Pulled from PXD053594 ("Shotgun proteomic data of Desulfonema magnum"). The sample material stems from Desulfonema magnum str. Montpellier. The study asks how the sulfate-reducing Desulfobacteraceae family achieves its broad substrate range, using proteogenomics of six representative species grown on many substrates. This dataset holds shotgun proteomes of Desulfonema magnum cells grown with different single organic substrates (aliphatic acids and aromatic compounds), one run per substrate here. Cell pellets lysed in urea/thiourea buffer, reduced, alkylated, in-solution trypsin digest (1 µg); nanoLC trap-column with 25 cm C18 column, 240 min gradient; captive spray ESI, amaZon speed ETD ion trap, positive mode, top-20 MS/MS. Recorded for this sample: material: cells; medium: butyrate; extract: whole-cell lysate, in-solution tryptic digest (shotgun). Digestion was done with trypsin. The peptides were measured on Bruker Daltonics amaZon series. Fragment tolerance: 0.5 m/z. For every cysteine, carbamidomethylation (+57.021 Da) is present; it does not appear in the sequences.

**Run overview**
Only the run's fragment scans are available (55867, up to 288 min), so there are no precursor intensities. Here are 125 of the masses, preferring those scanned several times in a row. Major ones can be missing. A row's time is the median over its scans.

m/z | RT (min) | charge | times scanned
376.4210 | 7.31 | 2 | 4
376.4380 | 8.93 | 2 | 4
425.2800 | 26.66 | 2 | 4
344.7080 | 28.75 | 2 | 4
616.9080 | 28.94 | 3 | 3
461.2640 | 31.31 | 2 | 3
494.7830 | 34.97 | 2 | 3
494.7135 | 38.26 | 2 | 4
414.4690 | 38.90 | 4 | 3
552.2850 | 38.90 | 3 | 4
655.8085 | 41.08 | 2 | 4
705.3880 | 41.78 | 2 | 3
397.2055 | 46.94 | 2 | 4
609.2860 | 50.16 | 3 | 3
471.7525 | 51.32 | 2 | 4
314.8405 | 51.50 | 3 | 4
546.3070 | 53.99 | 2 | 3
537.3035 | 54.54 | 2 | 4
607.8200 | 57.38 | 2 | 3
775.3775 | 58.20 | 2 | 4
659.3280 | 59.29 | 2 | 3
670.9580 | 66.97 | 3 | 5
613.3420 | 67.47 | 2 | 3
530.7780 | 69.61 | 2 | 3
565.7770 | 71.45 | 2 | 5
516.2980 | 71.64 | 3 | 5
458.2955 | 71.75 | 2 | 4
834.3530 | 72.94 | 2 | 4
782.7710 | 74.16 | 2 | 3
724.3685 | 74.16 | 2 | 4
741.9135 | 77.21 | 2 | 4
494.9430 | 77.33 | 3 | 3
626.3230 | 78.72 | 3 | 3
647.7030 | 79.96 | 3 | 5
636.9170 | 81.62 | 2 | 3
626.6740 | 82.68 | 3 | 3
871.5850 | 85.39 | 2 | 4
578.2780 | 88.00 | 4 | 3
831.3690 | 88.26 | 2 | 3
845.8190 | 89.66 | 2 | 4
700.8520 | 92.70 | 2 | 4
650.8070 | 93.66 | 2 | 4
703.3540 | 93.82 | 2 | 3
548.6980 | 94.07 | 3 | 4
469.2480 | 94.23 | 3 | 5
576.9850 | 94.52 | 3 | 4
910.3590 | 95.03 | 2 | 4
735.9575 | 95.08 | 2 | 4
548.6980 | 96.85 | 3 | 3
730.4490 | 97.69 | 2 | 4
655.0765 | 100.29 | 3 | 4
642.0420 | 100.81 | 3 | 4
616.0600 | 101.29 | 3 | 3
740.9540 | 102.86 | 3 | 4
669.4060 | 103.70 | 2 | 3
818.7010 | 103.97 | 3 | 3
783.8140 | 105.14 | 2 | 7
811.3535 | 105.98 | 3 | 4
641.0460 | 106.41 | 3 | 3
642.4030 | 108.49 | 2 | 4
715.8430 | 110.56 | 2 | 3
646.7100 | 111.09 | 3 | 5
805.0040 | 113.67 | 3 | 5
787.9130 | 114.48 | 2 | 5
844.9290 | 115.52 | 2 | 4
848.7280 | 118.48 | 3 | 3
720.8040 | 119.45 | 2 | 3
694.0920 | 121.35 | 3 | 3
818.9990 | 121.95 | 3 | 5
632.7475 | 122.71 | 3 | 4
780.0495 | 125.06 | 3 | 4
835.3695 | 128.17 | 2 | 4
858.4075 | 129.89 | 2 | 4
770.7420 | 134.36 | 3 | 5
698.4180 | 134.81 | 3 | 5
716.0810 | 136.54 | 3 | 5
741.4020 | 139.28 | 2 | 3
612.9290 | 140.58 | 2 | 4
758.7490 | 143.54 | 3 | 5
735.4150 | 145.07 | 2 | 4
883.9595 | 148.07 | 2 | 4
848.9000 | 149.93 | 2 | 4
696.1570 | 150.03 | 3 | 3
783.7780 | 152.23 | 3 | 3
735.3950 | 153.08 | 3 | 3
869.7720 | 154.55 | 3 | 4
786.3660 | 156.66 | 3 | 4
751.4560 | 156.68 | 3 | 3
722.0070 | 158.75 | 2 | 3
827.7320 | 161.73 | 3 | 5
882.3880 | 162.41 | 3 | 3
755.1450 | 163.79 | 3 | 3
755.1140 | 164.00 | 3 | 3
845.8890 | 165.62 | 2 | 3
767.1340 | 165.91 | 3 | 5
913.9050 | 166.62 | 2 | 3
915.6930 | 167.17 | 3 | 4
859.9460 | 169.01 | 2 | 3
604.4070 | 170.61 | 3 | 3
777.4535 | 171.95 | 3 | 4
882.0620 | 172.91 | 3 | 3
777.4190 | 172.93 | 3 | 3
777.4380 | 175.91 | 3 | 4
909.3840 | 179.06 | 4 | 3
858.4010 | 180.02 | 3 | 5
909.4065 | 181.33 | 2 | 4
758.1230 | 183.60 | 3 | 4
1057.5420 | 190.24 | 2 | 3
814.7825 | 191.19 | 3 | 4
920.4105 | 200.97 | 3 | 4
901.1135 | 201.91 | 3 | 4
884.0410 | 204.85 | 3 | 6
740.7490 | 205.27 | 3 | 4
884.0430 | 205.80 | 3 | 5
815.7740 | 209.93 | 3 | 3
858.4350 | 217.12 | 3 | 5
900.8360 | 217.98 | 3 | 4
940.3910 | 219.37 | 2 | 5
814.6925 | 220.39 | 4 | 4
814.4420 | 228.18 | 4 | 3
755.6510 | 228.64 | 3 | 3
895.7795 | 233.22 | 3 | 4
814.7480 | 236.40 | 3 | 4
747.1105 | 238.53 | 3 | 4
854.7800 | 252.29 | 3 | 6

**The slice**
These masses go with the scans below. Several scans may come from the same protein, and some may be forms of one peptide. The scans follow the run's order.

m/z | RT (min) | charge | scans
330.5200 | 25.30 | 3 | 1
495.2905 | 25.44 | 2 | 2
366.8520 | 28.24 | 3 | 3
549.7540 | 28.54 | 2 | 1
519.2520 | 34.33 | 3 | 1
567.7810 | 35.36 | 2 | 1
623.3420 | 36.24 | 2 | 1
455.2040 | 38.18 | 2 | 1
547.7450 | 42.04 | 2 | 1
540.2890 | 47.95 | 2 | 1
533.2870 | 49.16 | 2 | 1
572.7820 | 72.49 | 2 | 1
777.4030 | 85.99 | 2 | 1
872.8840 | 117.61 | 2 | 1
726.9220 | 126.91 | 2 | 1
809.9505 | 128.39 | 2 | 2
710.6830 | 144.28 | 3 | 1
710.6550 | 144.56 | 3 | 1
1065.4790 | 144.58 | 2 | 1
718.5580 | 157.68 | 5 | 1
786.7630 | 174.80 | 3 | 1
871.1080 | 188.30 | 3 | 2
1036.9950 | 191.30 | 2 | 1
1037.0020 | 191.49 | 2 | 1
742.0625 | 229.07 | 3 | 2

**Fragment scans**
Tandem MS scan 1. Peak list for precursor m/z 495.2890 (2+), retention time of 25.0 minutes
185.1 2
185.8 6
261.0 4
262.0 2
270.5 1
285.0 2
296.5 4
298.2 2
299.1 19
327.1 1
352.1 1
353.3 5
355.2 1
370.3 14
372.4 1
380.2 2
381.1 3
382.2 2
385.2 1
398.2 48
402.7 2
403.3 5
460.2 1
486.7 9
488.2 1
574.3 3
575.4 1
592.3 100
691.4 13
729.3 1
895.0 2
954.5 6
Top candidate: ANLVPPHGGK
Chance of being right: 99%
Protein: sulfate adenylyltransferase (sat, A0A975BU56)
Matched peaks:
185.1 2 ?
185.8 6 ?
261.0 4 y3
262.0 2 ?
270.5 1 ?
285.0 2 ?
296.5 4 ?
298.2 2 ?
299.1 19 b3
327.1 1 ?
352.1 1 ?
353.3 5 ?
355.2 1 ?
370.3 14 a4
372.4 1 ?
380.2 2 ?
381.1 3 ?
382.2 2 ?
385.2 1 ?
398.2 48 y4 or b4
402.7 2 ?
403.3 5 ?
460.2 1 ?
486.7 9 ?
488.2 1 ?
574.3 3 ?
575.4 1 ?
592.3 100 y6
691.4 13 y7
729.3 1 ?
895.0 2 ?
954.5 6 ?

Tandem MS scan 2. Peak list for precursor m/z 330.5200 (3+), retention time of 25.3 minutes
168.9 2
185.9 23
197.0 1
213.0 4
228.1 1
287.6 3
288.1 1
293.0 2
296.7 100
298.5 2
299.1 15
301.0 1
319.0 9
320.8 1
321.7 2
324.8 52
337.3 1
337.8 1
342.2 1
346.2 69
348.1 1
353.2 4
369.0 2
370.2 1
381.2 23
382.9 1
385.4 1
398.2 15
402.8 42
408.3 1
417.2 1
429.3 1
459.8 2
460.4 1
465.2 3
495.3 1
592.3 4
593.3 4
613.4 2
Top candidate: ANLVPPHGGK
Chance of being right: 99%
Protein: sulfate adenylyltransferase (sat, A0A975BU56)
Matched peaks:
168.9 2 ?
185.9 23 b2
197.0 1 ?
213.0 4 ?
228.1 1 ?
287.6 3 ?
288.1 1 ?
293.0 2 ?
296.7 100 y6^2 or b6^2
298.5 2 ?
299.1 15 b3
301.0 1 ?
319.0 9 ?
320.8 1 ?
321.7 2 ?
324.8 52 prec-H2O^3
337.3 1 ?
337.8 1 ?
342.2 1 ?
346.2 69 y7^2
348.1 1 ?
353.2 4 ?
369.0 2 ?
370.2 1 ?
381.2 23 b4-NH3 or y4-NH3
382.9 1 ?
385.4 1 ?
398.2 15 y4 or b4
402.8 42 y8^2
408.3 1 ?
417.2 1 ?
429.3 1 ?
459.8 2 y9^2
460.4 1 ?
465.2 3 ?
495.3 1 ?
592.3 4 ?
593.3 4 ?
613.4 2 ?

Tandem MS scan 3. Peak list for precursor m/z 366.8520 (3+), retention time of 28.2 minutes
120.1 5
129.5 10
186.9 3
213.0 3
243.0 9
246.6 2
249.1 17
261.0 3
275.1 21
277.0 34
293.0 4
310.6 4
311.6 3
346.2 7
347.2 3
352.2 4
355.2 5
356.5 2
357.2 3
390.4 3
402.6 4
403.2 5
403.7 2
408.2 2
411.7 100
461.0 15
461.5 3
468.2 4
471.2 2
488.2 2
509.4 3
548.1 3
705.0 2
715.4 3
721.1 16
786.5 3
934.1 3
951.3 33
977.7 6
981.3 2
Top candidate: FEMTEADKK
Chance of being right: 99%
Protein: sulfate adenylyltransferase (sat, A0A975BU56)
Matched peaks:
120.1 5 ?
129.5 10 ?
186.9 3 ?
213.0 3 ?
243.0 9 ?
246.6 2 ?
249.1 17 a2
261.0 3 ?
275.1 21 y2
277.0 34 b2
293.0 4 ?
310.6 4 b5-H2O^2
311.6 3 ?
346.2 7 ?
347.2 3 ?
352.2 4 ?
355.2 5 b6^2
356.5 2 ?
357.2 3 ?
390.4 3 ?
402.6 4 y7-H2O^2
403.2 5 ?
403.7 2 ?
408.2 2 b3
411.7 100 y7^2
461.0 15 y4
461.5 3 ?
468.2 4 ?
471.2 2 ?
488.2 2 ?
509.4 3 ?
548.1 3 ?
705.0 2 ?
715.4 3 ?
721.1 16 ?
786.5 3 ?
934.1 3 ?
951.3 33 y8
977.7 6 ?
981.3 2 ?

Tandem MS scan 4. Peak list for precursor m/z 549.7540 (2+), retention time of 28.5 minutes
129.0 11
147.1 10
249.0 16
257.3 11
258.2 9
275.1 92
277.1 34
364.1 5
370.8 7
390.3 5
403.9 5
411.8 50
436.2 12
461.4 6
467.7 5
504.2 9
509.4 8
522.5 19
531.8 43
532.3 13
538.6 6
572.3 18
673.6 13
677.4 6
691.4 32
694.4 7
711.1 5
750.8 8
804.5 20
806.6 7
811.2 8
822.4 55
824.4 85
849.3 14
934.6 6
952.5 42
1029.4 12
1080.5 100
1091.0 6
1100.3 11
The same neutral mass as scan 3, at another charge and at about the same time. The peaks in common include scan 3's b2, y2, y4 and y7^2.
Top candidate: FEMTEADKK
Chance of being right: 99%
Protein: sulfate adenylyltransferase (sat, A0A975BU56)
Matched peaks:
129.0 11 y1-H2O
147.1 10 y1
249.0 16 ?
257.3 11 y2-H2O
258.2 9 ?
275.1 92 y2
277.1 34 b2
364.1 5 ?
370.8 7 ?
390.3 5 y3
403.9 5 ?
411.8 50 y7^2
436.2 12 ?
461.4 6 y4
467.7 5 ?
504.2 9 ?
509.4 8 b4
522.5 19 ?
531.8 43 ?
532.3 13 ?
538.6 6 ?
572.3 18 y5-H2O
673.6 13 ?
677.4 6 ?
691.4 32 y6
694.4 7 ?
711.1 5 ?
750.8 8 ?
804.5 20 ?
806.6 7 ?
811.2 8 ?
822.4 55 y7
824.4 85 b7
849.3 14 ?
934.6 6 ?
952.5 42 b8
1029.4 12 ?
1080.5 100 ?
1091.0 6 ?
1100.3 11 ?

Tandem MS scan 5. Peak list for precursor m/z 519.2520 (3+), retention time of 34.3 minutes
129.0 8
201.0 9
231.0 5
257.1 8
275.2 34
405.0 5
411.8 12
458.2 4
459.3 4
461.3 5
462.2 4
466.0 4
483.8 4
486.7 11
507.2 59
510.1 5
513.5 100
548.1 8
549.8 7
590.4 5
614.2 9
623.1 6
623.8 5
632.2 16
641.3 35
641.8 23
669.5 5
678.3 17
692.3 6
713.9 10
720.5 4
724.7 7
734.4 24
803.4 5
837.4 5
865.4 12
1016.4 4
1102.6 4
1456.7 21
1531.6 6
Relative to scan 3, the neutral mass is about 457.20 Da heavier. Shared peaks include scan 3's y2, y4 and y7^2. Moved by the same mass: scan 3's b2 to 734.4 (b6 here), b3 to 865.4 (b7 here).
Top candidate: VTEKFEMTEADKK
Chance of being right: 99%
Protein: sulfate adenylyltransferase (sat, A0A975BU56)
Matched peaks:
129.0 8 y1-H2O
201.0 9 b2
231.0 5 ?
257.1 8 y2-H2O
275.2 34 y2
405.0 5 ?
411.8 12 y7^2
458.2 4 b4
459.3 4 ?
461.3 5 y4
462.2 4 ?
466.0 4 ?
483.8 4 b8^2
486.7 11 y12^3
507.2 59 ?
510.1 5 ?
513.5 100 prec-H2O^3
548.1 8 b9^2
549.8 7 y9^2
590.4 5 y5
614.2 9 y10^2
623.1 6 ?
623.8 5 ?
632.2 16 b11-H2O^2
641.3 35 b11^2
641.8 23 ?
669.5 5 y11-H2O^2
678.3 17 y11^2
692.3 6 ?
713.9 10 ?
720.5 4 ?
724.7 7 ?
734.4 24 b6
803.4 5 ?
837.4 5 a7
865.4 12 b7
1016.4 4 ?
1102.6 4 ?
1456.7 21 y12
1531.6 6 ?

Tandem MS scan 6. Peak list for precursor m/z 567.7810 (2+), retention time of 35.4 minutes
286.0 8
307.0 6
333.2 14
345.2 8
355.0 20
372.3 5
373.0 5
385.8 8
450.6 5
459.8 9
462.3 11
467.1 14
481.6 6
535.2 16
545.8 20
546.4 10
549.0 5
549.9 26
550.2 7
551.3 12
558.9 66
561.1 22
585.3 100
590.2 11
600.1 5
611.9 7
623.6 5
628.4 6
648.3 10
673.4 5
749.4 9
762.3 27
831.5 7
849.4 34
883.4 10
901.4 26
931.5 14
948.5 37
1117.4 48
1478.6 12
Top candidate: ADVSNSVEVSK
Chance of being right: 99%
Protein: Reductase domain-containing protein (dnm_023000, A0A975GM36)
Matched peaks:
286.0 8 b3
307.0 6 ?
333.2 14 y3
345.2 8 a4
355.0 20 b4-H2O
372.3 5 ?
373.0 5 ?
385.8 8 ?
450.6 5 ?
459.8 9 ?
462.3 11 y4
467.1 14 ?
481.6 6 ?
535.2 16 ?
545.8 20 ?
546.4 10 ?
549.0 5 ?
549.9 26 ?
550.2 7 ?
551.3 12 ?
558.9 66 prec-H2O^2
561.1 22 ?
585.3 100 ?
590.2 11 ?
600.1 5 ?
611.9 7 ?
623.6 5 ?
628.4 6 ?
648.3 10 y6
673.4 5 b7
749.4 9 ?
762.3 27 y7
831.5 7 y8-H2O
849.4 34 y8
883.4 10 b9-H2O
901.4 26 b9
931.5 14 y9-NH3
948.5 37 y9
1117.4 48 ?
1478.6 12 ?

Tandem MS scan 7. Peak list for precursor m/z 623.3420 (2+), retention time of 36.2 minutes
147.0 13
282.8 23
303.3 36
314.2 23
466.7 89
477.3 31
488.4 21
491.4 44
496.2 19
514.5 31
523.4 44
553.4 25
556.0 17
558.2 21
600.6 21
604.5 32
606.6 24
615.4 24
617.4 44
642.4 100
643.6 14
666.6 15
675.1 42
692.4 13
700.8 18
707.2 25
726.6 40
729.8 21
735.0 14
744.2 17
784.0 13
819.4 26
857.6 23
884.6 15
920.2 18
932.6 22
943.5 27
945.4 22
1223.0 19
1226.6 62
Top candidate: TVIISGAADDKR
Chance of being right: 99%
Protein: Beta sliding clamp (dnaN, A0A975GKF0)
Matched peaks:
147.0 13 ?
282.8 23 ?
303.3 36 y2
314.2 23 b3
466.7 89 y9^2
477.3 31 ?
488.4 21 ?
491.4 44 ?
496.2 19 b5-H2O
514.5 31 b5
523.4 44 y10^2
553.4 25 b6-H2O
556.0 17 ?
558.2 21 ?
600.6 21 ?
604.5 32 y5
606.6 24 ?
615.4 24 ?
617.4 44 ?
642.4 100 b7
643.6 14 ?
666.6 15 ?
675.1 42 y6
692.4 13 ?
700.8 18 ?
707.2 25 ?
726.6 40 ?
729.8 21 ?
735.0 14 ?
744.2 17 ?
784.0 13 ?
819.4 26 y8
857.6 23 ?
884.6 15 ?
920.2 18 ?
932.6 22 y9
943.5 27 b10
945.4 22 ?
1223.0 19 ?
1226.6 62 ?

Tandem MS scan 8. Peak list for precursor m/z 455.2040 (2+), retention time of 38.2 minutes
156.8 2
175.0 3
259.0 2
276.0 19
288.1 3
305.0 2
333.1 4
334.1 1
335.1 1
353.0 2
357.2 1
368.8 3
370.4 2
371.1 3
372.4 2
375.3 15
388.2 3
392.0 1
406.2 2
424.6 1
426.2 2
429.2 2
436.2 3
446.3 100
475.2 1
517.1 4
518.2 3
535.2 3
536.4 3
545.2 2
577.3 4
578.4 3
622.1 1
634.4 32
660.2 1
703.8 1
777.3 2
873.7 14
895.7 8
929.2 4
Top candidate: CDGMASLR
Chance of being right: 99%
Protein: sulfate adenylyltransferase (sat, A0A975BU56)
Matched peaks:
156.8 2 ?
175.0 3 y1
259.0 2 b2-NH3
276.0 19 b2
288.1 3 y2
305.0 2 ?
333.1 4 b3
334.1 1 ?
335.1 1 ?
353.0 2 ?
357.2 1 ?
368.8 3 ?
370.4 2 ?
371.1 3 ?
372.4 2 ?
375.3 15 y3 or y7^2
388.2 3 ?
392.0 1 ?
406.2 2 ?
424.6 1 ?
426.2 2 ?
429.2 2 ?
436.2 3 a4
446.3 100 ?
475.2 1 ?
517.1 4 b5-H2O
518.2 3 ?
535.2 3 b5
536.4 3 ?
545.2 2 ?
577.3 4 y5
578.4 3 ?
622.1 1 ?
634.4 32 y6
660.2 1 ?
703.8 1 ?
777.3 2 ?
873.7 14 ?
895.7 8 ?
929.2 4 ?

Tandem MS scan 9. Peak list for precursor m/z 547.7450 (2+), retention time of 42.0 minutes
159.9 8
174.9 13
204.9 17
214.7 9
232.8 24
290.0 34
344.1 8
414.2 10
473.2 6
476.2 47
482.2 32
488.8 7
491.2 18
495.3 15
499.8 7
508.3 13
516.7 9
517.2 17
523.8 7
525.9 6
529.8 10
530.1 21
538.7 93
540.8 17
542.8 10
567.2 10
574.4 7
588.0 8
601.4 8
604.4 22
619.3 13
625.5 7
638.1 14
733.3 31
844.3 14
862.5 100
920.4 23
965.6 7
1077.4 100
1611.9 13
Top candidate: MTEEQWDR
Chance of being right: 99%
Protein: Beta-ketoacyl-ACP reductase (dnm_055550, A0A975BQT5)
Matched peaks:
159.9 8 ?
174.9 13 y1
204.9 17 ?
214.7 9 ?
232.8 24 ?
290.0 34 y2
344.1 8 b3-H2O
414.2 10 ?
473.2 6 b4-H2O
476.2 47 y3
482.2 32 y7^2
488.8 7 ?
491.2 18 b4
495.3 15 ?
499.8 7 ?
508.3 13 ?
516.7 9 ?
517.2 17 ?
523.8 7 ?
525.9 6 ?
529.8 10 ?
530.1 21 ?
538.7 93 prec-H2O^2
540.8 17 ?
542.8 10 ?
567.2 10 ?
574.4 7 ?
588.0 8 ?
601.4 8 ?
604.4 22 y4
619.3 13 b5
625.5 7 ?
638.1 14 ?
733.3 31 y5
844.3 14 y6-H2O
862.5 100 y6
920.4 23 b7
965.6 7 ?
1077.4 100 ?
1611.9 13 ?

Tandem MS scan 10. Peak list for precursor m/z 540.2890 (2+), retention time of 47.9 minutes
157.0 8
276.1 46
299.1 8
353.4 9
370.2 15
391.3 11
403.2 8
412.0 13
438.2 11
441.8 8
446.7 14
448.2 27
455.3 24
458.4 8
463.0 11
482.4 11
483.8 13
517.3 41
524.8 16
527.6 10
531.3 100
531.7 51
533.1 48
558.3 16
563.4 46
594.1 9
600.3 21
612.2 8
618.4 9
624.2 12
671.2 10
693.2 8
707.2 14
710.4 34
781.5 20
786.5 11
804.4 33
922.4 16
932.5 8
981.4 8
Top candidate: IGQAFTADTR
Chance of being right: 99%
Protein: AAA ATPase-like domain-containing protein (dnm_065390, A0A975GRY7)
Matched peaks:
157.0 8 ?
276.1 46 y2
299.1 8 b3
353.4 9 b4-NH3
370.2 15 b4
391.3 11 y3
403.2 8 ?
412.0 13 ?
438.2 11 ?
441.8 8 ?
446.7 14 ?
448.2 27 ?
455.3 24 y8^2
458.4 8 ?
463.0 11 ?
482.4 11 ?
483.8 13 y9^2
517.3 41 b5
524.8 16 ?
527.6 10 ?
531.3 100 prec-H2O^2
531.7 51 ?
533.1 48 ?
558.3 16 ?
563.4 46 y5
594.1 9 ?
600.3 21 b6-H2O
612.2 8 ?
618.4 9 b6
624.2 12 ?
671.2 10 ?
693.2 8 ?
707.2 14 ?
710.4 34 y6
781.5 20 y7
786.5 11 b8-H2O
804.4 33 b8
922.4 16 ?
932.5 8 ?
981.4 8 ?

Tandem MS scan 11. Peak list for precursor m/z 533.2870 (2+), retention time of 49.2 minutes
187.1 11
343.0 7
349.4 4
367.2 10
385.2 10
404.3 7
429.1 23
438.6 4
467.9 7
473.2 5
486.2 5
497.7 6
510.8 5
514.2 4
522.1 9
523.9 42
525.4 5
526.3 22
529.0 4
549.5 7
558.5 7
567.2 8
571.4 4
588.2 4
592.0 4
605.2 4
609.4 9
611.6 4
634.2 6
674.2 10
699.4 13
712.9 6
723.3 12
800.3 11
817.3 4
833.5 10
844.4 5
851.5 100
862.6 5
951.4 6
Top candidate: TIQDIQYGK
Chance of being right: 99%
Protein: Branched-chain-amino-acid aminotransferase (ilvE, A0A975BVX6)
Matched peaks:
187.1 11 a2 or y2-NH3
343.0 7 ?
349.4 4 ?
367.2 10 y3
385.2 10 ?
404.3 7 ?
429.1 23 ?
438.6 4 ?
467.9 7 ?
473.2 5 ?
486.2 5 ?
497.7 6 ?
510.8 5 ?
514.2 4 ?
522.1 9 ?
523.9 42 prec-H2O^2
525.4 5 ?
526.3 22 ?
529.0 4 ?
549.5 7 ?
558.5 7 ?
567.2 8 ?
571.4 4 b5
588.2 4 ?
592.0 4 ?
605.2 4 ?
609.4 9 ?
611.6 4 ?
634.2 6 ?
674.2 10 ?
699.4 13 b6
712.9 6 ?
723.3 12 y6
800.3 11 ?
817.3 4 ?
833.5 10 ?
844.4 5 b7-H2O
851.5 100 y7
862.6 5 b7
951.4 6 ?

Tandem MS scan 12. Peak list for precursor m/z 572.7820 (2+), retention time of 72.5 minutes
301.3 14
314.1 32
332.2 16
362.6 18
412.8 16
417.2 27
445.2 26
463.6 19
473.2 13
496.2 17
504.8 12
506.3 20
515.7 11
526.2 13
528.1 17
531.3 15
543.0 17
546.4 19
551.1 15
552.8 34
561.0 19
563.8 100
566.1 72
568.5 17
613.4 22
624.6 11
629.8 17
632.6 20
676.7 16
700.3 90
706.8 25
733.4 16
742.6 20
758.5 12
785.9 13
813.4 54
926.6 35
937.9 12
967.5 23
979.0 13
Top candidate: MSILSSDTYK
Chance of being right: 99%
Protein: Beta sliding clamp (dnaN, A0A975GKF0)
Matched peaks:
301.3 14 ?
314.1 32 b3-H2O
332.2 16 b3
362.6 18 ?
412.8 16 ?
417.2 27 a4
445.2 26 b4
463.6 19 ?
473.2 13 ?
496.2 17 ?
504.8 12 ?
506.3 20 ?
515.7 11 ?
526.2 13 y4
528.1 17 ?
531.3 15 ?
543.0 17 ?
546.4 19 ?
551.1 15 ?
552.8 34 ?
561.0 19 ?
563.8 100 prec-H2O^2
566.1 72 ?
568.5 17 ?
613.4 22 y5
624.6 11 ?
629.8 17 ?
632.6 20 ?
676.7 16 ?
700.3 90 y6
706.8 25 ?
733.4 16 ?
742.6 20 ?
758.5 12 ?
785.9 13 ?
813.4 54 y7
926.6 35 y8
937.9 12 ?
967.5 23 ?
979.0 13 ?

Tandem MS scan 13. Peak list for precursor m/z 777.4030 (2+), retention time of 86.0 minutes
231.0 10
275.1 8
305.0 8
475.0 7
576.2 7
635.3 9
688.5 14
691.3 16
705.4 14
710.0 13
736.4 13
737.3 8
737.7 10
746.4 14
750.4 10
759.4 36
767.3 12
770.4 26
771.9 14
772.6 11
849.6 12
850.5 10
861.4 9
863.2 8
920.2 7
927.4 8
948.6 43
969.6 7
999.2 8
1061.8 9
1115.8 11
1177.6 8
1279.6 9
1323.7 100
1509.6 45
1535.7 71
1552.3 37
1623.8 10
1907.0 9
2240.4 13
Top candidate: TEFDIVLTTSGDKK
Chance of being right: 99%
Protein: Large ribosomal subunit protein bL12 (rplL, A0A975GL12)
Matched peaks:
231.0 10 b2
275.1 8 y2
305.0 8 ?
475.0 7 ?
576.2 7 ?
635.3 9 y6
688.5 14 ?
691.3 16 ?
705.4 14 b6
710.0 13 ?
736.4 13 y7
737.3 8 y7+i
737.7 10 ?
746.4 14 ?
750.4 10 ?
759.4 36 ?
767.3 12 ?
770.4 26 ?
771.9 14 ?
772.6 11 ?
849.6 12 y8
850.5 10 ?
861.4 9 ?
863.2 8 ?
920.2 7 ?
927.4 8 ?
948.6 43 y9
969.6 7 ?
999.2 8 ?
1061.8 9 y10
1115.8 11 ?
1177.6 8 ?
1279.6 9 b12
1323.7 100 y12
1509.6 45 ?
1535.7 71 ?
1552.3 37 ?
1623.8 10 ?
1907.0 9 ?
2240.4 13 ?

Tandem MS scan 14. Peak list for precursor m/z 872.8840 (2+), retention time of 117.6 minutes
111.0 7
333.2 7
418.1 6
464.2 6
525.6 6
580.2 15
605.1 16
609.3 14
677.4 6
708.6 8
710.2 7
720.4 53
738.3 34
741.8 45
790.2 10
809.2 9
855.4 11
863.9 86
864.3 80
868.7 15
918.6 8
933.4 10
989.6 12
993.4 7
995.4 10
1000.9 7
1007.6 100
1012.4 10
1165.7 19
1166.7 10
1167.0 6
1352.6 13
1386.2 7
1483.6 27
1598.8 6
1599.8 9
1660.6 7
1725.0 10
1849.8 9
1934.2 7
Top candidate: VYMGEGTPTAEEFWK
Chance of being right: 99%
Protein: sulfate adenylyltransferase (sat, A0A975BU56)
Matched peaks:
111.0 7 ?
333.2 7 y2
418.1 6 ?
464.2 6 ?
525.6 6 ?
580.2 15 b5
605.1 16 ?
609.3 14 y4
677.4 6 ?
708.6 8 ?
710.2 7 a7
720.4 53 y5-H2O or b7-H2O
738.3 34 y5 or b7
741.8 45 y13^2
790.2 10 ?
809.2 9 y6
855.4 11 ?
863.9 86 prec-H2O^2
864.3 80 ?
868.7 15 ?
918.6 8 b9-H2O
933.4 10 ?
989.6 12 y8-H2O or b10-H2O
993.4 7 ?
995.4 10 ?
1000.9 7 ?
1007.6 100 y8
1012.4 10 ?
1165.7 19 y10
1166.7 10 y10+i
1167.0 6 ?
1352.6 13 ?
1386.2 7 ?
1483.6 27 ?
1598.8 6 b14
1599.8 9 ?
1660.6 7 ?
1725.0 10 ?
1849.8 9 ?
1934.2 7 ?

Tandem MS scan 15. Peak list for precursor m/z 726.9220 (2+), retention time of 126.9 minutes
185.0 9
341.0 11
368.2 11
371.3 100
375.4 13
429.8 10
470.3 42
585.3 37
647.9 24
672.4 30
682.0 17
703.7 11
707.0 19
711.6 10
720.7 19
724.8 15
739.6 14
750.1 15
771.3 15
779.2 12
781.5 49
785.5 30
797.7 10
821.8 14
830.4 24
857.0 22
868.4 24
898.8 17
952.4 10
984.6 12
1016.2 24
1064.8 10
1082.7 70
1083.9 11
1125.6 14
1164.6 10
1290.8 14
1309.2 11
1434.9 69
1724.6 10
Top candidate: VLAEAALLSDVPVR
Chance of being right: 90%
Protein: Indolepyruvate oxidoreductase subunit IorB (dnm_055670, A0A975BPZ4)
Matched peaks:
185.0 9 ?
341.0 11 ?
368.2 11 ?
371.3 100 y3
375.4 13 ?
429.8 10 ?
470.3 42 y4
585.3 37 y5
647.9 24 ?
672.4 30 y6
682.0 17 ?
703.7 11 ?
707.0 19 ?
711.6 10 ?
720.7 19 ?
724.8 15 ?
739.6 14 ?
750.1 15 ?
771.3 15 ?
779.2 12 ?
781.5 49 b8
785.5 30 y7
797.7 10 ?
821.8 14 ?
830.4 24 ?
857.0 22 ?
868.4 24 b9
898.8 17 y8
952.4 10 ?
984.6 12 ?
1016.2 24 ?
1064.8 10 ?
1082.7 70 b11
1083.9 11 b11+i
1125.6 14 ?
1164.6 10 ?
1290.8 14 ?
1309.2 11 ?
1434.9 69 ?
1724.6 10 ?

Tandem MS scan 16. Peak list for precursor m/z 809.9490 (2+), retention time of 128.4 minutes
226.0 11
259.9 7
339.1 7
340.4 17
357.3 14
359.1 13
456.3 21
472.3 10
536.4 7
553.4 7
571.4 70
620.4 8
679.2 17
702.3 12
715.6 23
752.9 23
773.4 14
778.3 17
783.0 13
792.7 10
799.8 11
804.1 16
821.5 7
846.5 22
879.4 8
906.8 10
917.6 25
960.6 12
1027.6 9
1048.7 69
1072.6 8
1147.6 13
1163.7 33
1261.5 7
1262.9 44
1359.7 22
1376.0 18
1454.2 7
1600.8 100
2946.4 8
Top candidate: DKIVDMAMNEIVLK
Chance of being right: 99%
Protein: Beta-ketoacyl-ACP reductase (dnm_055550, A0A975BQT5)
Matched peaks:
226.0 11 b2-H2O
259.9 7 ?
339.1 7 b3-H2O
340.4 17 b3-NH3
357.3 14 b3
359.1 13 y3
456.3 21 b4
472.3 10 y4
536.4 7 ?
553.4 7 b5-H2O
571.4 70 b5
620.4 8 ?
679.2 17 ?
702.3 12 b6
715.6 23 y6
752.9 23 y13^2
773.4 14 b7
778.3 17 ?
783.0 13 ?
792.7 10 ?
799.8 11 ?
804.1 16 ?
821.5 7 ?
846.5 22 y7
879.4 8 ?
906.8 10 ?
917.6 25 y8
960.6 12 ?
1027.6 9 ?
1048.7 69 y9
1072.6 8 ?
1147.6 13 b10
1163.7 33 y10
1261.5 7 ?
1262.9 44 y11
1359.7 22 b12
1376.0 18 y12
1454.2 7 ?
1600.8 100 ?
2946.4 8 ?

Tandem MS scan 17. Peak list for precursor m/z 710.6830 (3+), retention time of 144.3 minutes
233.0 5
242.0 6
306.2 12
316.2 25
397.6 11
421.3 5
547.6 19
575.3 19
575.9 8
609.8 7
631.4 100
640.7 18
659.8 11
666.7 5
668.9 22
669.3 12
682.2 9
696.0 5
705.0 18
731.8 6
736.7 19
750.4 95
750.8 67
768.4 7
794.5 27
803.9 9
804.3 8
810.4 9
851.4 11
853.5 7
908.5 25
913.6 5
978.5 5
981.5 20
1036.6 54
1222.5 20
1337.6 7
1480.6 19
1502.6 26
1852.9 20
Top candidate: NYFVEDNVLQGGYPLDMR
Chance of being right: 99%
Protein: sulfate adenylyltransferase (sat, A0A975BU56)
Matched peaks:
233.0 5 ?
242.0 6 ?
306.2 12 y2
316.2 25 y5^2
397.6 11 y6^2
421.3 5 y3
547.6 19 b9^2
575.3 19 y10^2
575.9 8 ?
609.8 7 ?
631.4 100 y5
640.7 18 b11^2
659.8 11 b12-H2O^2
666.7 5 ?
668.9 22 b12^2
669.3 12 ?
682.2 9 y12^2
696.0 5 ?
705.0 18 prec-H2O^3
731.8 6 ?
736.7 19 ?
750.4 95 b13^2
750.8 67 ?
768.4 7 b6
794.5 27 y6
803.9 9 y14^2
804.3 8 ?
810.4 9 ?
851.4 11 y7
853.5 7 y15^2
908.5 25 y8
913.6 5 ?
978.5 5 b17^2
981.5 20 b8
1036.6 54 y9
1222.5 20 b10
1337.6 7 ?
1480.6 19 ?
1502.6 26 ?
1852.9 20 y16

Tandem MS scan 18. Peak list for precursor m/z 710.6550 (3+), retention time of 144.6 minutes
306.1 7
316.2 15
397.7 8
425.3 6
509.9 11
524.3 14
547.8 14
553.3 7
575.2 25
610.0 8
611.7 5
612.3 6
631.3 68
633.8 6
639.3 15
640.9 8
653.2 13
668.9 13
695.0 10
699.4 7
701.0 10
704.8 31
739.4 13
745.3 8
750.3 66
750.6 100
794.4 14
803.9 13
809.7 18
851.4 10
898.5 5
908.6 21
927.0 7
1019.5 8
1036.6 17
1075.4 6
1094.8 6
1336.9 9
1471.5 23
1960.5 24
Same precursor as scan 17 and at about the same time. Shared peaks include that scan's y5^2, y6, y6^2, y7, y8, y9, y10^2 and y14^2.
Top candidate: NYFVEDNVLQGGYPLDMR
Chance of being right: 99%
Protein: sulfate adenylyltransferase (sat, A0A975BU56)
Matched peaks:
306.1 7 y2
316.2 15 y5^2
397.7 8 y6^2
425.3 6 b3
509.9 11 y9-H2O^2
524.3 14 b4
547.8 14 b9^2
553.3 7 ?
575.2 25 y10^2
610.0 8 ?
611.7 5 ?
612.3 6 b10^2
631.3 68 y5
633.8 6 ?
639.3 15 ?
640.9 8 ?
653.2 13 b5
668.9 13 b12^2
695.0 10 ?
699.4 7 ?
701.0 10 ?
704.8 31 prec-H2O^3
739.4 13 y13^2
745.3 8 ?
750.3 66 ?
750.6 100 b13^2
794.4 14 y6
803.9 13 y14^2
809.7 18 ?
851.4 10 y7
898.5 5 ?
908.6 21 y8
927.0 7 y16^2
1019.5 8 y9-NH3
1036.6 17 y9
1075.4 6 ?
1094.8 6 b9
1336.9 9 b12
1471.5 23 ?
1960.5 24 ?

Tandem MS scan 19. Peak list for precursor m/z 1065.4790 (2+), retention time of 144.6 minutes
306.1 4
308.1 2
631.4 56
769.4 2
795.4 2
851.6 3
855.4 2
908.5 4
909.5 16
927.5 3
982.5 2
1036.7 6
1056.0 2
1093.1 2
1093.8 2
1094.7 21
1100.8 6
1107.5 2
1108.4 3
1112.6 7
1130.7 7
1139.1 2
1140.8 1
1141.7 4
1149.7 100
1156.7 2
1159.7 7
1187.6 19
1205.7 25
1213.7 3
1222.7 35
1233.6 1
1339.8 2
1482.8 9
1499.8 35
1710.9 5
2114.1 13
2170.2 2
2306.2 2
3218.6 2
The same neutral mass as scan 18, in a different charge state and at about the same time. The peaks in common include scan 18's b9, y2, y5, y7, y8 and y9.
Top candidate: NYFVEDNVLQGGYPLDMR
Chance of being right: 90%
Protein: sulfate adenylyltransferase (sat, A0A975BU56)
Matched peaks:
306.1 4 y2
308.1 2 ?
631.4 56 y5
769.4 2 ?
795.4 2 ?
851.6 3 y7
855.4 2 ?
908.5 4 y8
909.5 16 ?
927.5 3 ?
982.5 2 ?
1036.7 6 y9
1056.0 2 ?
1093.1 2 ?
1093.8 2 ?
1094.7 21 b9
1100.8 6 ?
1107.5 2 ?
1108.4 3 ?
1112.6 7 ?
1130.7 7 ?
1139.1 2 ?
1140.8 1 ?
1141.7 4 ?
1149.7 100 y10
1156.7 2 ?
1159.7 7 ?
1187.6 19 ?
1205.7 25 b10-NH3
1213.7 3 ?
1222.7 35 b10
1233.6 1 ?
1339.8 2 ?
1482.8 9 b13-NH3
1499.8 35 b13
1710.9 5 ?
2114.1 13 ?
2170.2 2 ?
2306.2 2 ?
3218.6 2 ?

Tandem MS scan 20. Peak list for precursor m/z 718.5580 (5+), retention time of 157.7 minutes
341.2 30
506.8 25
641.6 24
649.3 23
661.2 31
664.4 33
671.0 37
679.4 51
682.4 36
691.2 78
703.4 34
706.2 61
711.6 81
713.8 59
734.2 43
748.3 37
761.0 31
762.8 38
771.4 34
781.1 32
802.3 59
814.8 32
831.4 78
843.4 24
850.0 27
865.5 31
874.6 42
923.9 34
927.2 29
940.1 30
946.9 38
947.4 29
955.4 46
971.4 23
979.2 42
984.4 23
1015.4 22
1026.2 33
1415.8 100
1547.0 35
Top candidate: none found

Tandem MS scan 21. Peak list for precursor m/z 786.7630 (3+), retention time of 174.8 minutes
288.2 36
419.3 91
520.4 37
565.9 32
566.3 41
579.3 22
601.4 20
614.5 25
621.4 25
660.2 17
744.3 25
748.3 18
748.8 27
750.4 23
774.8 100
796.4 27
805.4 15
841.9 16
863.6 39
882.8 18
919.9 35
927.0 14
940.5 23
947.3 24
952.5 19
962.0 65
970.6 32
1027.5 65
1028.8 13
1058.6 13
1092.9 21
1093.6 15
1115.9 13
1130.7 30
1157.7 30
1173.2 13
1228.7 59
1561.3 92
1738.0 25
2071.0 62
Top candidate: ELGGFGVNVNAVAPGLIETTMLR
Chance of being right: 99%
Protein: Beta-ketoacyl-ACP reductase (dnm_055550, A0A975BQT5)
Matched peaks:
288.2 36 y2
419.3 91 y3
520.4 37 y4
565.9 32 y10^2
566.3 41 ?
579.3 22 b12^2
601.4 20 y11^2
614.5 25 ?
621.4 25 y5
660.2 17 ?
744.3 25 ?
748.3 18 ?
748.8 27 b16^2
750.4 23 y6
774.8 100 ?
796.4 27 b17-H2O^2 or b17-NH3^2
805.4 15 b17^2
841.9 16 ?
863.6 39 y7
882.8 18 ?
919.9 35 b19^2
927.0 14 ?
940.5 23 ?
947.3 24 ?
952.5 19 ?
962.0 65 ?
970.6 32 b20^2
1027.5 65 ?
1028.8 13 ?
1058.6 13 b11
1092.9 21 b22^2
1093.6 15 ?
1115.9 13 ?
1130.7 30 y10
1157.7 30 b12
1173.2 13 ?
1228.7 59 b13
1561.3 92 ?
1738.0 25 b18
2071.0 62 b21

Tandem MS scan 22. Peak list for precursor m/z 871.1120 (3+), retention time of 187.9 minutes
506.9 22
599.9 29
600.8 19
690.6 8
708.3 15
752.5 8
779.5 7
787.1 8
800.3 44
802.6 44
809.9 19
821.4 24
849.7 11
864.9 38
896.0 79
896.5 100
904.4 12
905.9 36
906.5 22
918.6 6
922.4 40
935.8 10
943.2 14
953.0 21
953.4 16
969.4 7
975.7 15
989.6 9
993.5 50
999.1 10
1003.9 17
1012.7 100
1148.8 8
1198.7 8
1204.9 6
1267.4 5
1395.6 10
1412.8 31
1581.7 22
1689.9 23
Top candidate: GVCEDFLTADGTFWPIPVTLSASK
Chance of being right: 90%
Protein: sulfate adenylyltransferase (sat, A0A975BU56)
Matched peaks:
506.9 22 y10^2
599.9 29 y11^2
600.8 19 ?
690.6 8 ?
708.3 15 b6
752.5 8 y14^2
779.5 7 ?
787.1 8 ?
800.3 44 b14^2
802.6 44 y8
809.9 19 y15^2
821.4 24 b7
849.7 11 ?
864.9 38 ?
896.0 79 y17^2
896.5 100 ?
904.4 12 b8-H2O
905.9 36 ?
906.5 22 ?
918.6 6 ?
922.4 40 b8
935.8 10 ?
943.2 14 ?
953.0 21 y18^2
953.4 16 ?
969.4 7 ?
975.7 15 ?
989.6 9 ?
993.5 50 b9
999.1 10 ?
1003.9 17 b18^2
1012.7 100 y10
1148.8 8 ?
1198.7 8 y11
1204.9 6 ?
1267.4 5 ?
1395.6 10 b13-H2O
1412.8 31 ?
1581.7 22 b14-H2O
1689.9 23 y16

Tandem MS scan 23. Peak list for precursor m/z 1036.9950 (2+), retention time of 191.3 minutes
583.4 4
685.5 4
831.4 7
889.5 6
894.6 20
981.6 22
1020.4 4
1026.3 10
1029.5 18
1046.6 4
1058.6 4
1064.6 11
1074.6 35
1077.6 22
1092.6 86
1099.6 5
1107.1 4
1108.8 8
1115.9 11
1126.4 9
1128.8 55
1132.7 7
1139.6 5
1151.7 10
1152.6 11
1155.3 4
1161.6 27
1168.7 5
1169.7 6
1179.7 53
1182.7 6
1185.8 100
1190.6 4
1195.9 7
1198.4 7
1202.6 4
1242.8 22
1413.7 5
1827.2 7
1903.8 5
Top candidate: GDLIMMGIGGFSPLTGFMTK
Chance of being right: 90%
Protein: sulfate adenylyltransferase (sat, A0A975BU56)
Matched peaks:
583.4 4 y5
685.5 4 ?
831.4 7 b8
889.5 6 ?
894.6 20 y8
981.6 22 y9
1020.4 4 ?
1026.3 10 ?
1029.5 18 ?
1046.6 4 ?
1058.6 4 ?
1064.6 11 a11
1074.6 35 b11-H2O
1077.6 22 ?
1092.6 86 b11
1099.6 5 ?
1107.1 4 ?
1108.8 8 ?
1115.9 11 ?
1126.4 9 ?
1128.8 55 y10
1132.7 7 ?
1139.6 5 ?
1151.7 10 a12
1152.6 11 ?
1155.3 4 ?
1161.6 27 b12-H2O
1168.7 5 y11-NH3
1169.7 6 ?
1179.7 53 b12
1182.7 6 ?
1185.8 100 y11
1190.6 4 ?
1195.9 7 ?
1198.4 7 ?
1202.6 4 ?
1242.8 22 y12
1413.7 5 ?
1827.2 7 ?
1903.8 5 ?

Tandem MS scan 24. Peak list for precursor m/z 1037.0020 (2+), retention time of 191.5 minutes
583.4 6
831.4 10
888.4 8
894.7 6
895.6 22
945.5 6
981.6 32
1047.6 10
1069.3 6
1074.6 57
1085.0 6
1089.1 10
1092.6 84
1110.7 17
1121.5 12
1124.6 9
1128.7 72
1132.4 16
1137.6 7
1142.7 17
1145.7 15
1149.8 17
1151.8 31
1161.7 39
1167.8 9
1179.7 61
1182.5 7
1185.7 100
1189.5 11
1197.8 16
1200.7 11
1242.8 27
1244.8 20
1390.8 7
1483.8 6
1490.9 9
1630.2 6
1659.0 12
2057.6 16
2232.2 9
The same precursor as scan 23 and at about the same time. Shared peaks include scan 23's b8, b11, b12, y5, y9, y10, y11 and y12.
Top candidate: GDLIMMGIGGFSPLTGFMTK
Chance of being right: 90%
Protein: sulfate adenylyltransferase (sat, A0A975BU56)
Matched peaks:
583.4 6 y5
831.4 10 b8
888.4 8 b9
894.7 6 ?
895.6 22 ?
945.5 6 b10
981.6 32 y9
1047.6 10 ?
1069.3 6 ?
1074.6 57 b11-H2O
1085.0 6 ?
1089.1 10 ?
1092.6 84 b11
1110.7 17 y10-H2O
1121.5 12 ?
1124.6 9 ?
1128.7 72 y10
1132.4 16 ?
1137.6 7 ?
1142.7 17 ?
1145.7 15 ?
1149.8 17 ?
1151.8 31 ?
1161.7 39 b12-H2O
1167.8 9 ?
1179.7 61 b12
1182.5 7 ?
1185.7 100 y11
1189.5 11 ?
1197.8 16 ?
1200.7 11 ?
1242.8 27 y12
1244.8 20 ?
1390.8 7 ?
1483.8 6 ?
1490.9 9 b15
1630.2 6 ?
1659.0 12 ?
2057.6 16 ?
2232.2 9 ?

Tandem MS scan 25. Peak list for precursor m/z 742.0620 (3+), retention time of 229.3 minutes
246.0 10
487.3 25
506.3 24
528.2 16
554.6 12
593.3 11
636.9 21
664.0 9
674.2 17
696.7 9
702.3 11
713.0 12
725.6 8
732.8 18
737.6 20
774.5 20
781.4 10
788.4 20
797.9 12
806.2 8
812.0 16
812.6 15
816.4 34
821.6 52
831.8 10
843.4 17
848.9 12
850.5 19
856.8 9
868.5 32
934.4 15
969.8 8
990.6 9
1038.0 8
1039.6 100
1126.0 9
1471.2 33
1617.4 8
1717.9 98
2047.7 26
Top candidate: ADVIEFIANMSVLDLSEMVK
Chance of being right: 90%
Protein: Large ribosomal subunit protein bL12 (rplL, A0A975GL12)
Matched peaks:
246.0 10 y2
487.3 25 b9^2
506.3 24 y4
528.2 16 b5
554.6 12 ?
593.3 11 y5
636.9 21 b12-H2O^2
664.0 9 ?
674.2 17 ?
696.7 9 ?
702.3 11 b13^2
713.0 12 ?
725.6 8 ?
732.8 18 ?
737.6 20 ?
774.5 20 ?
781.4 10 ?
788.4 20 b7
797.9 12 ?
806.2 8 ?
812.0 16 ?
812.6 15 ?
816.4 34 b15^2
821.6 52 y7
831.8 10 ?
843.4 17 ?
848.9 12 y15^2
850.5 19 ?
856.8 9 ?
868.5 32 ?
934.4 15 y8
969.8 8 y17^2
990.6 9 ?
1038.0 8 ?
1039.6 100 b19^2
1126.0 9 ?
1471.2 33 ?
1617.4 8 ?
1717.9 98 ?
2047.7 26 ?

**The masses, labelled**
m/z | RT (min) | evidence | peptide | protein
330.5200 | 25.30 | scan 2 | ANLVPPHGGK | sat
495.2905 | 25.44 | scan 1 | ANLVPPHGGK | sat
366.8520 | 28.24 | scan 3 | FEMTEADKK | sat
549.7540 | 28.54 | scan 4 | FEMTEADKK | sat
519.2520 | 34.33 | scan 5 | VTEKFEMTEADKK | sat
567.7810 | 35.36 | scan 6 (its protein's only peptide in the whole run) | ADVSNSVEVSK | Reductase domain-containing protein (A0A975GM36) (rests on one peptide)
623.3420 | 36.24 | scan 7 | TVIISGAADDKR | dnaN
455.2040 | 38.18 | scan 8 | CDGMASLR | sat
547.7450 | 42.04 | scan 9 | MTEEQWDR | Beta-ketoacyl-ACP reductase (A0A975BQT5)
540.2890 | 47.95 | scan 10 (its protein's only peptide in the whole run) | IGQAFTADTR | AAA ATPase-like domain-containing protein (A0A975GRY7) (rests on one peptide)
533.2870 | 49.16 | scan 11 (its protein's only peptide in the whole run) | TIQDIQYGK | ilvE (rests on one peptide)
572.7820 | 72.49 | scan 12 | MSILSSDTYK | dnaN
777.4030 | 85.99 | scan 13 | TEFDIVLTTSGDKK | rplL
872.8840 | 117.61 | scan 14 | VYMGEGTPTAEEFWK | sat
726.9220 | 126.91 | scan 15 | VLAEAALLSDVPVR | Indolepyruvate oxidoreductase subunit IorB (A0A975BPZ4)
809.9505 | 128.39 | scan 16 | DKIVDMAMNEIVLK | Beta-ketoacyl-ACP reductase (A0A975BQT5)
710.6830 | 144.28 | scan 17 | NYFVEDNVLQGGYPLDMR | sat
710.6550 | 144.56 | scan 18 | NYFVEDNVLQGGYPLDMR | sat
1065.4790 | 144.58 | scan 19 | NYFVEDNVLQGGYPLDMR | sat
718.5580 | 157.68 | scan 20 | unknown | -
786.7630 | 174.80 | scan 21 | ELGGFGVNVNAVAPGLIETTMLR | Beta-ketoacyl-ACP reductase (A0A975BQT5)
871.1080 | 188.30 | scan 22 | GVCEDFLTADGTFWPIPVTLSASK | sat
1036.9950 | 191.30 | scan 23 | GDLIMMGIGGFSPLTGFMTK | sat
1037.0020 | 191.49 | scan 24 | GDLIMMGIGGFSPLTGFMTK | sat
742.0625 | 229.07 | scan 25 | ADVIEFIANMSVLDLSEMVK | rplL

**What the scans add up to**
- Scans 1, 2, 3, 4, 5, 8, 14, 17, 18, 19, 22, 23 and 24: 8 peptides of sulfate adenylyltransferase (sat, A0A975BU56). These scans cover residues 2-11, 44-63, 68-91, 119-131, 137-151, 265-282 and 355-362 of its 424 residues.
- Scans 7 and 12: 2 peptides of Beta sliding clamp (dnaN, A0A975GKF0). These scans cover residues 141-152 and 276-285 of its 372 residues.
- Scans 9, 16 and 21: 3 peptides of Beta-ketoacyl-ACP reductase (dnm_055550, A0A975BQT5). These scans cover residues 102-109, 172-194 and 200-213 of its 249 residues.
- Scans 13 and 25: 2 peptides of Large ribosomal subunit protein bL12 (rplL, A0A975GL12). These scans cover residues 7-26 and 60-73 of its 128 residues.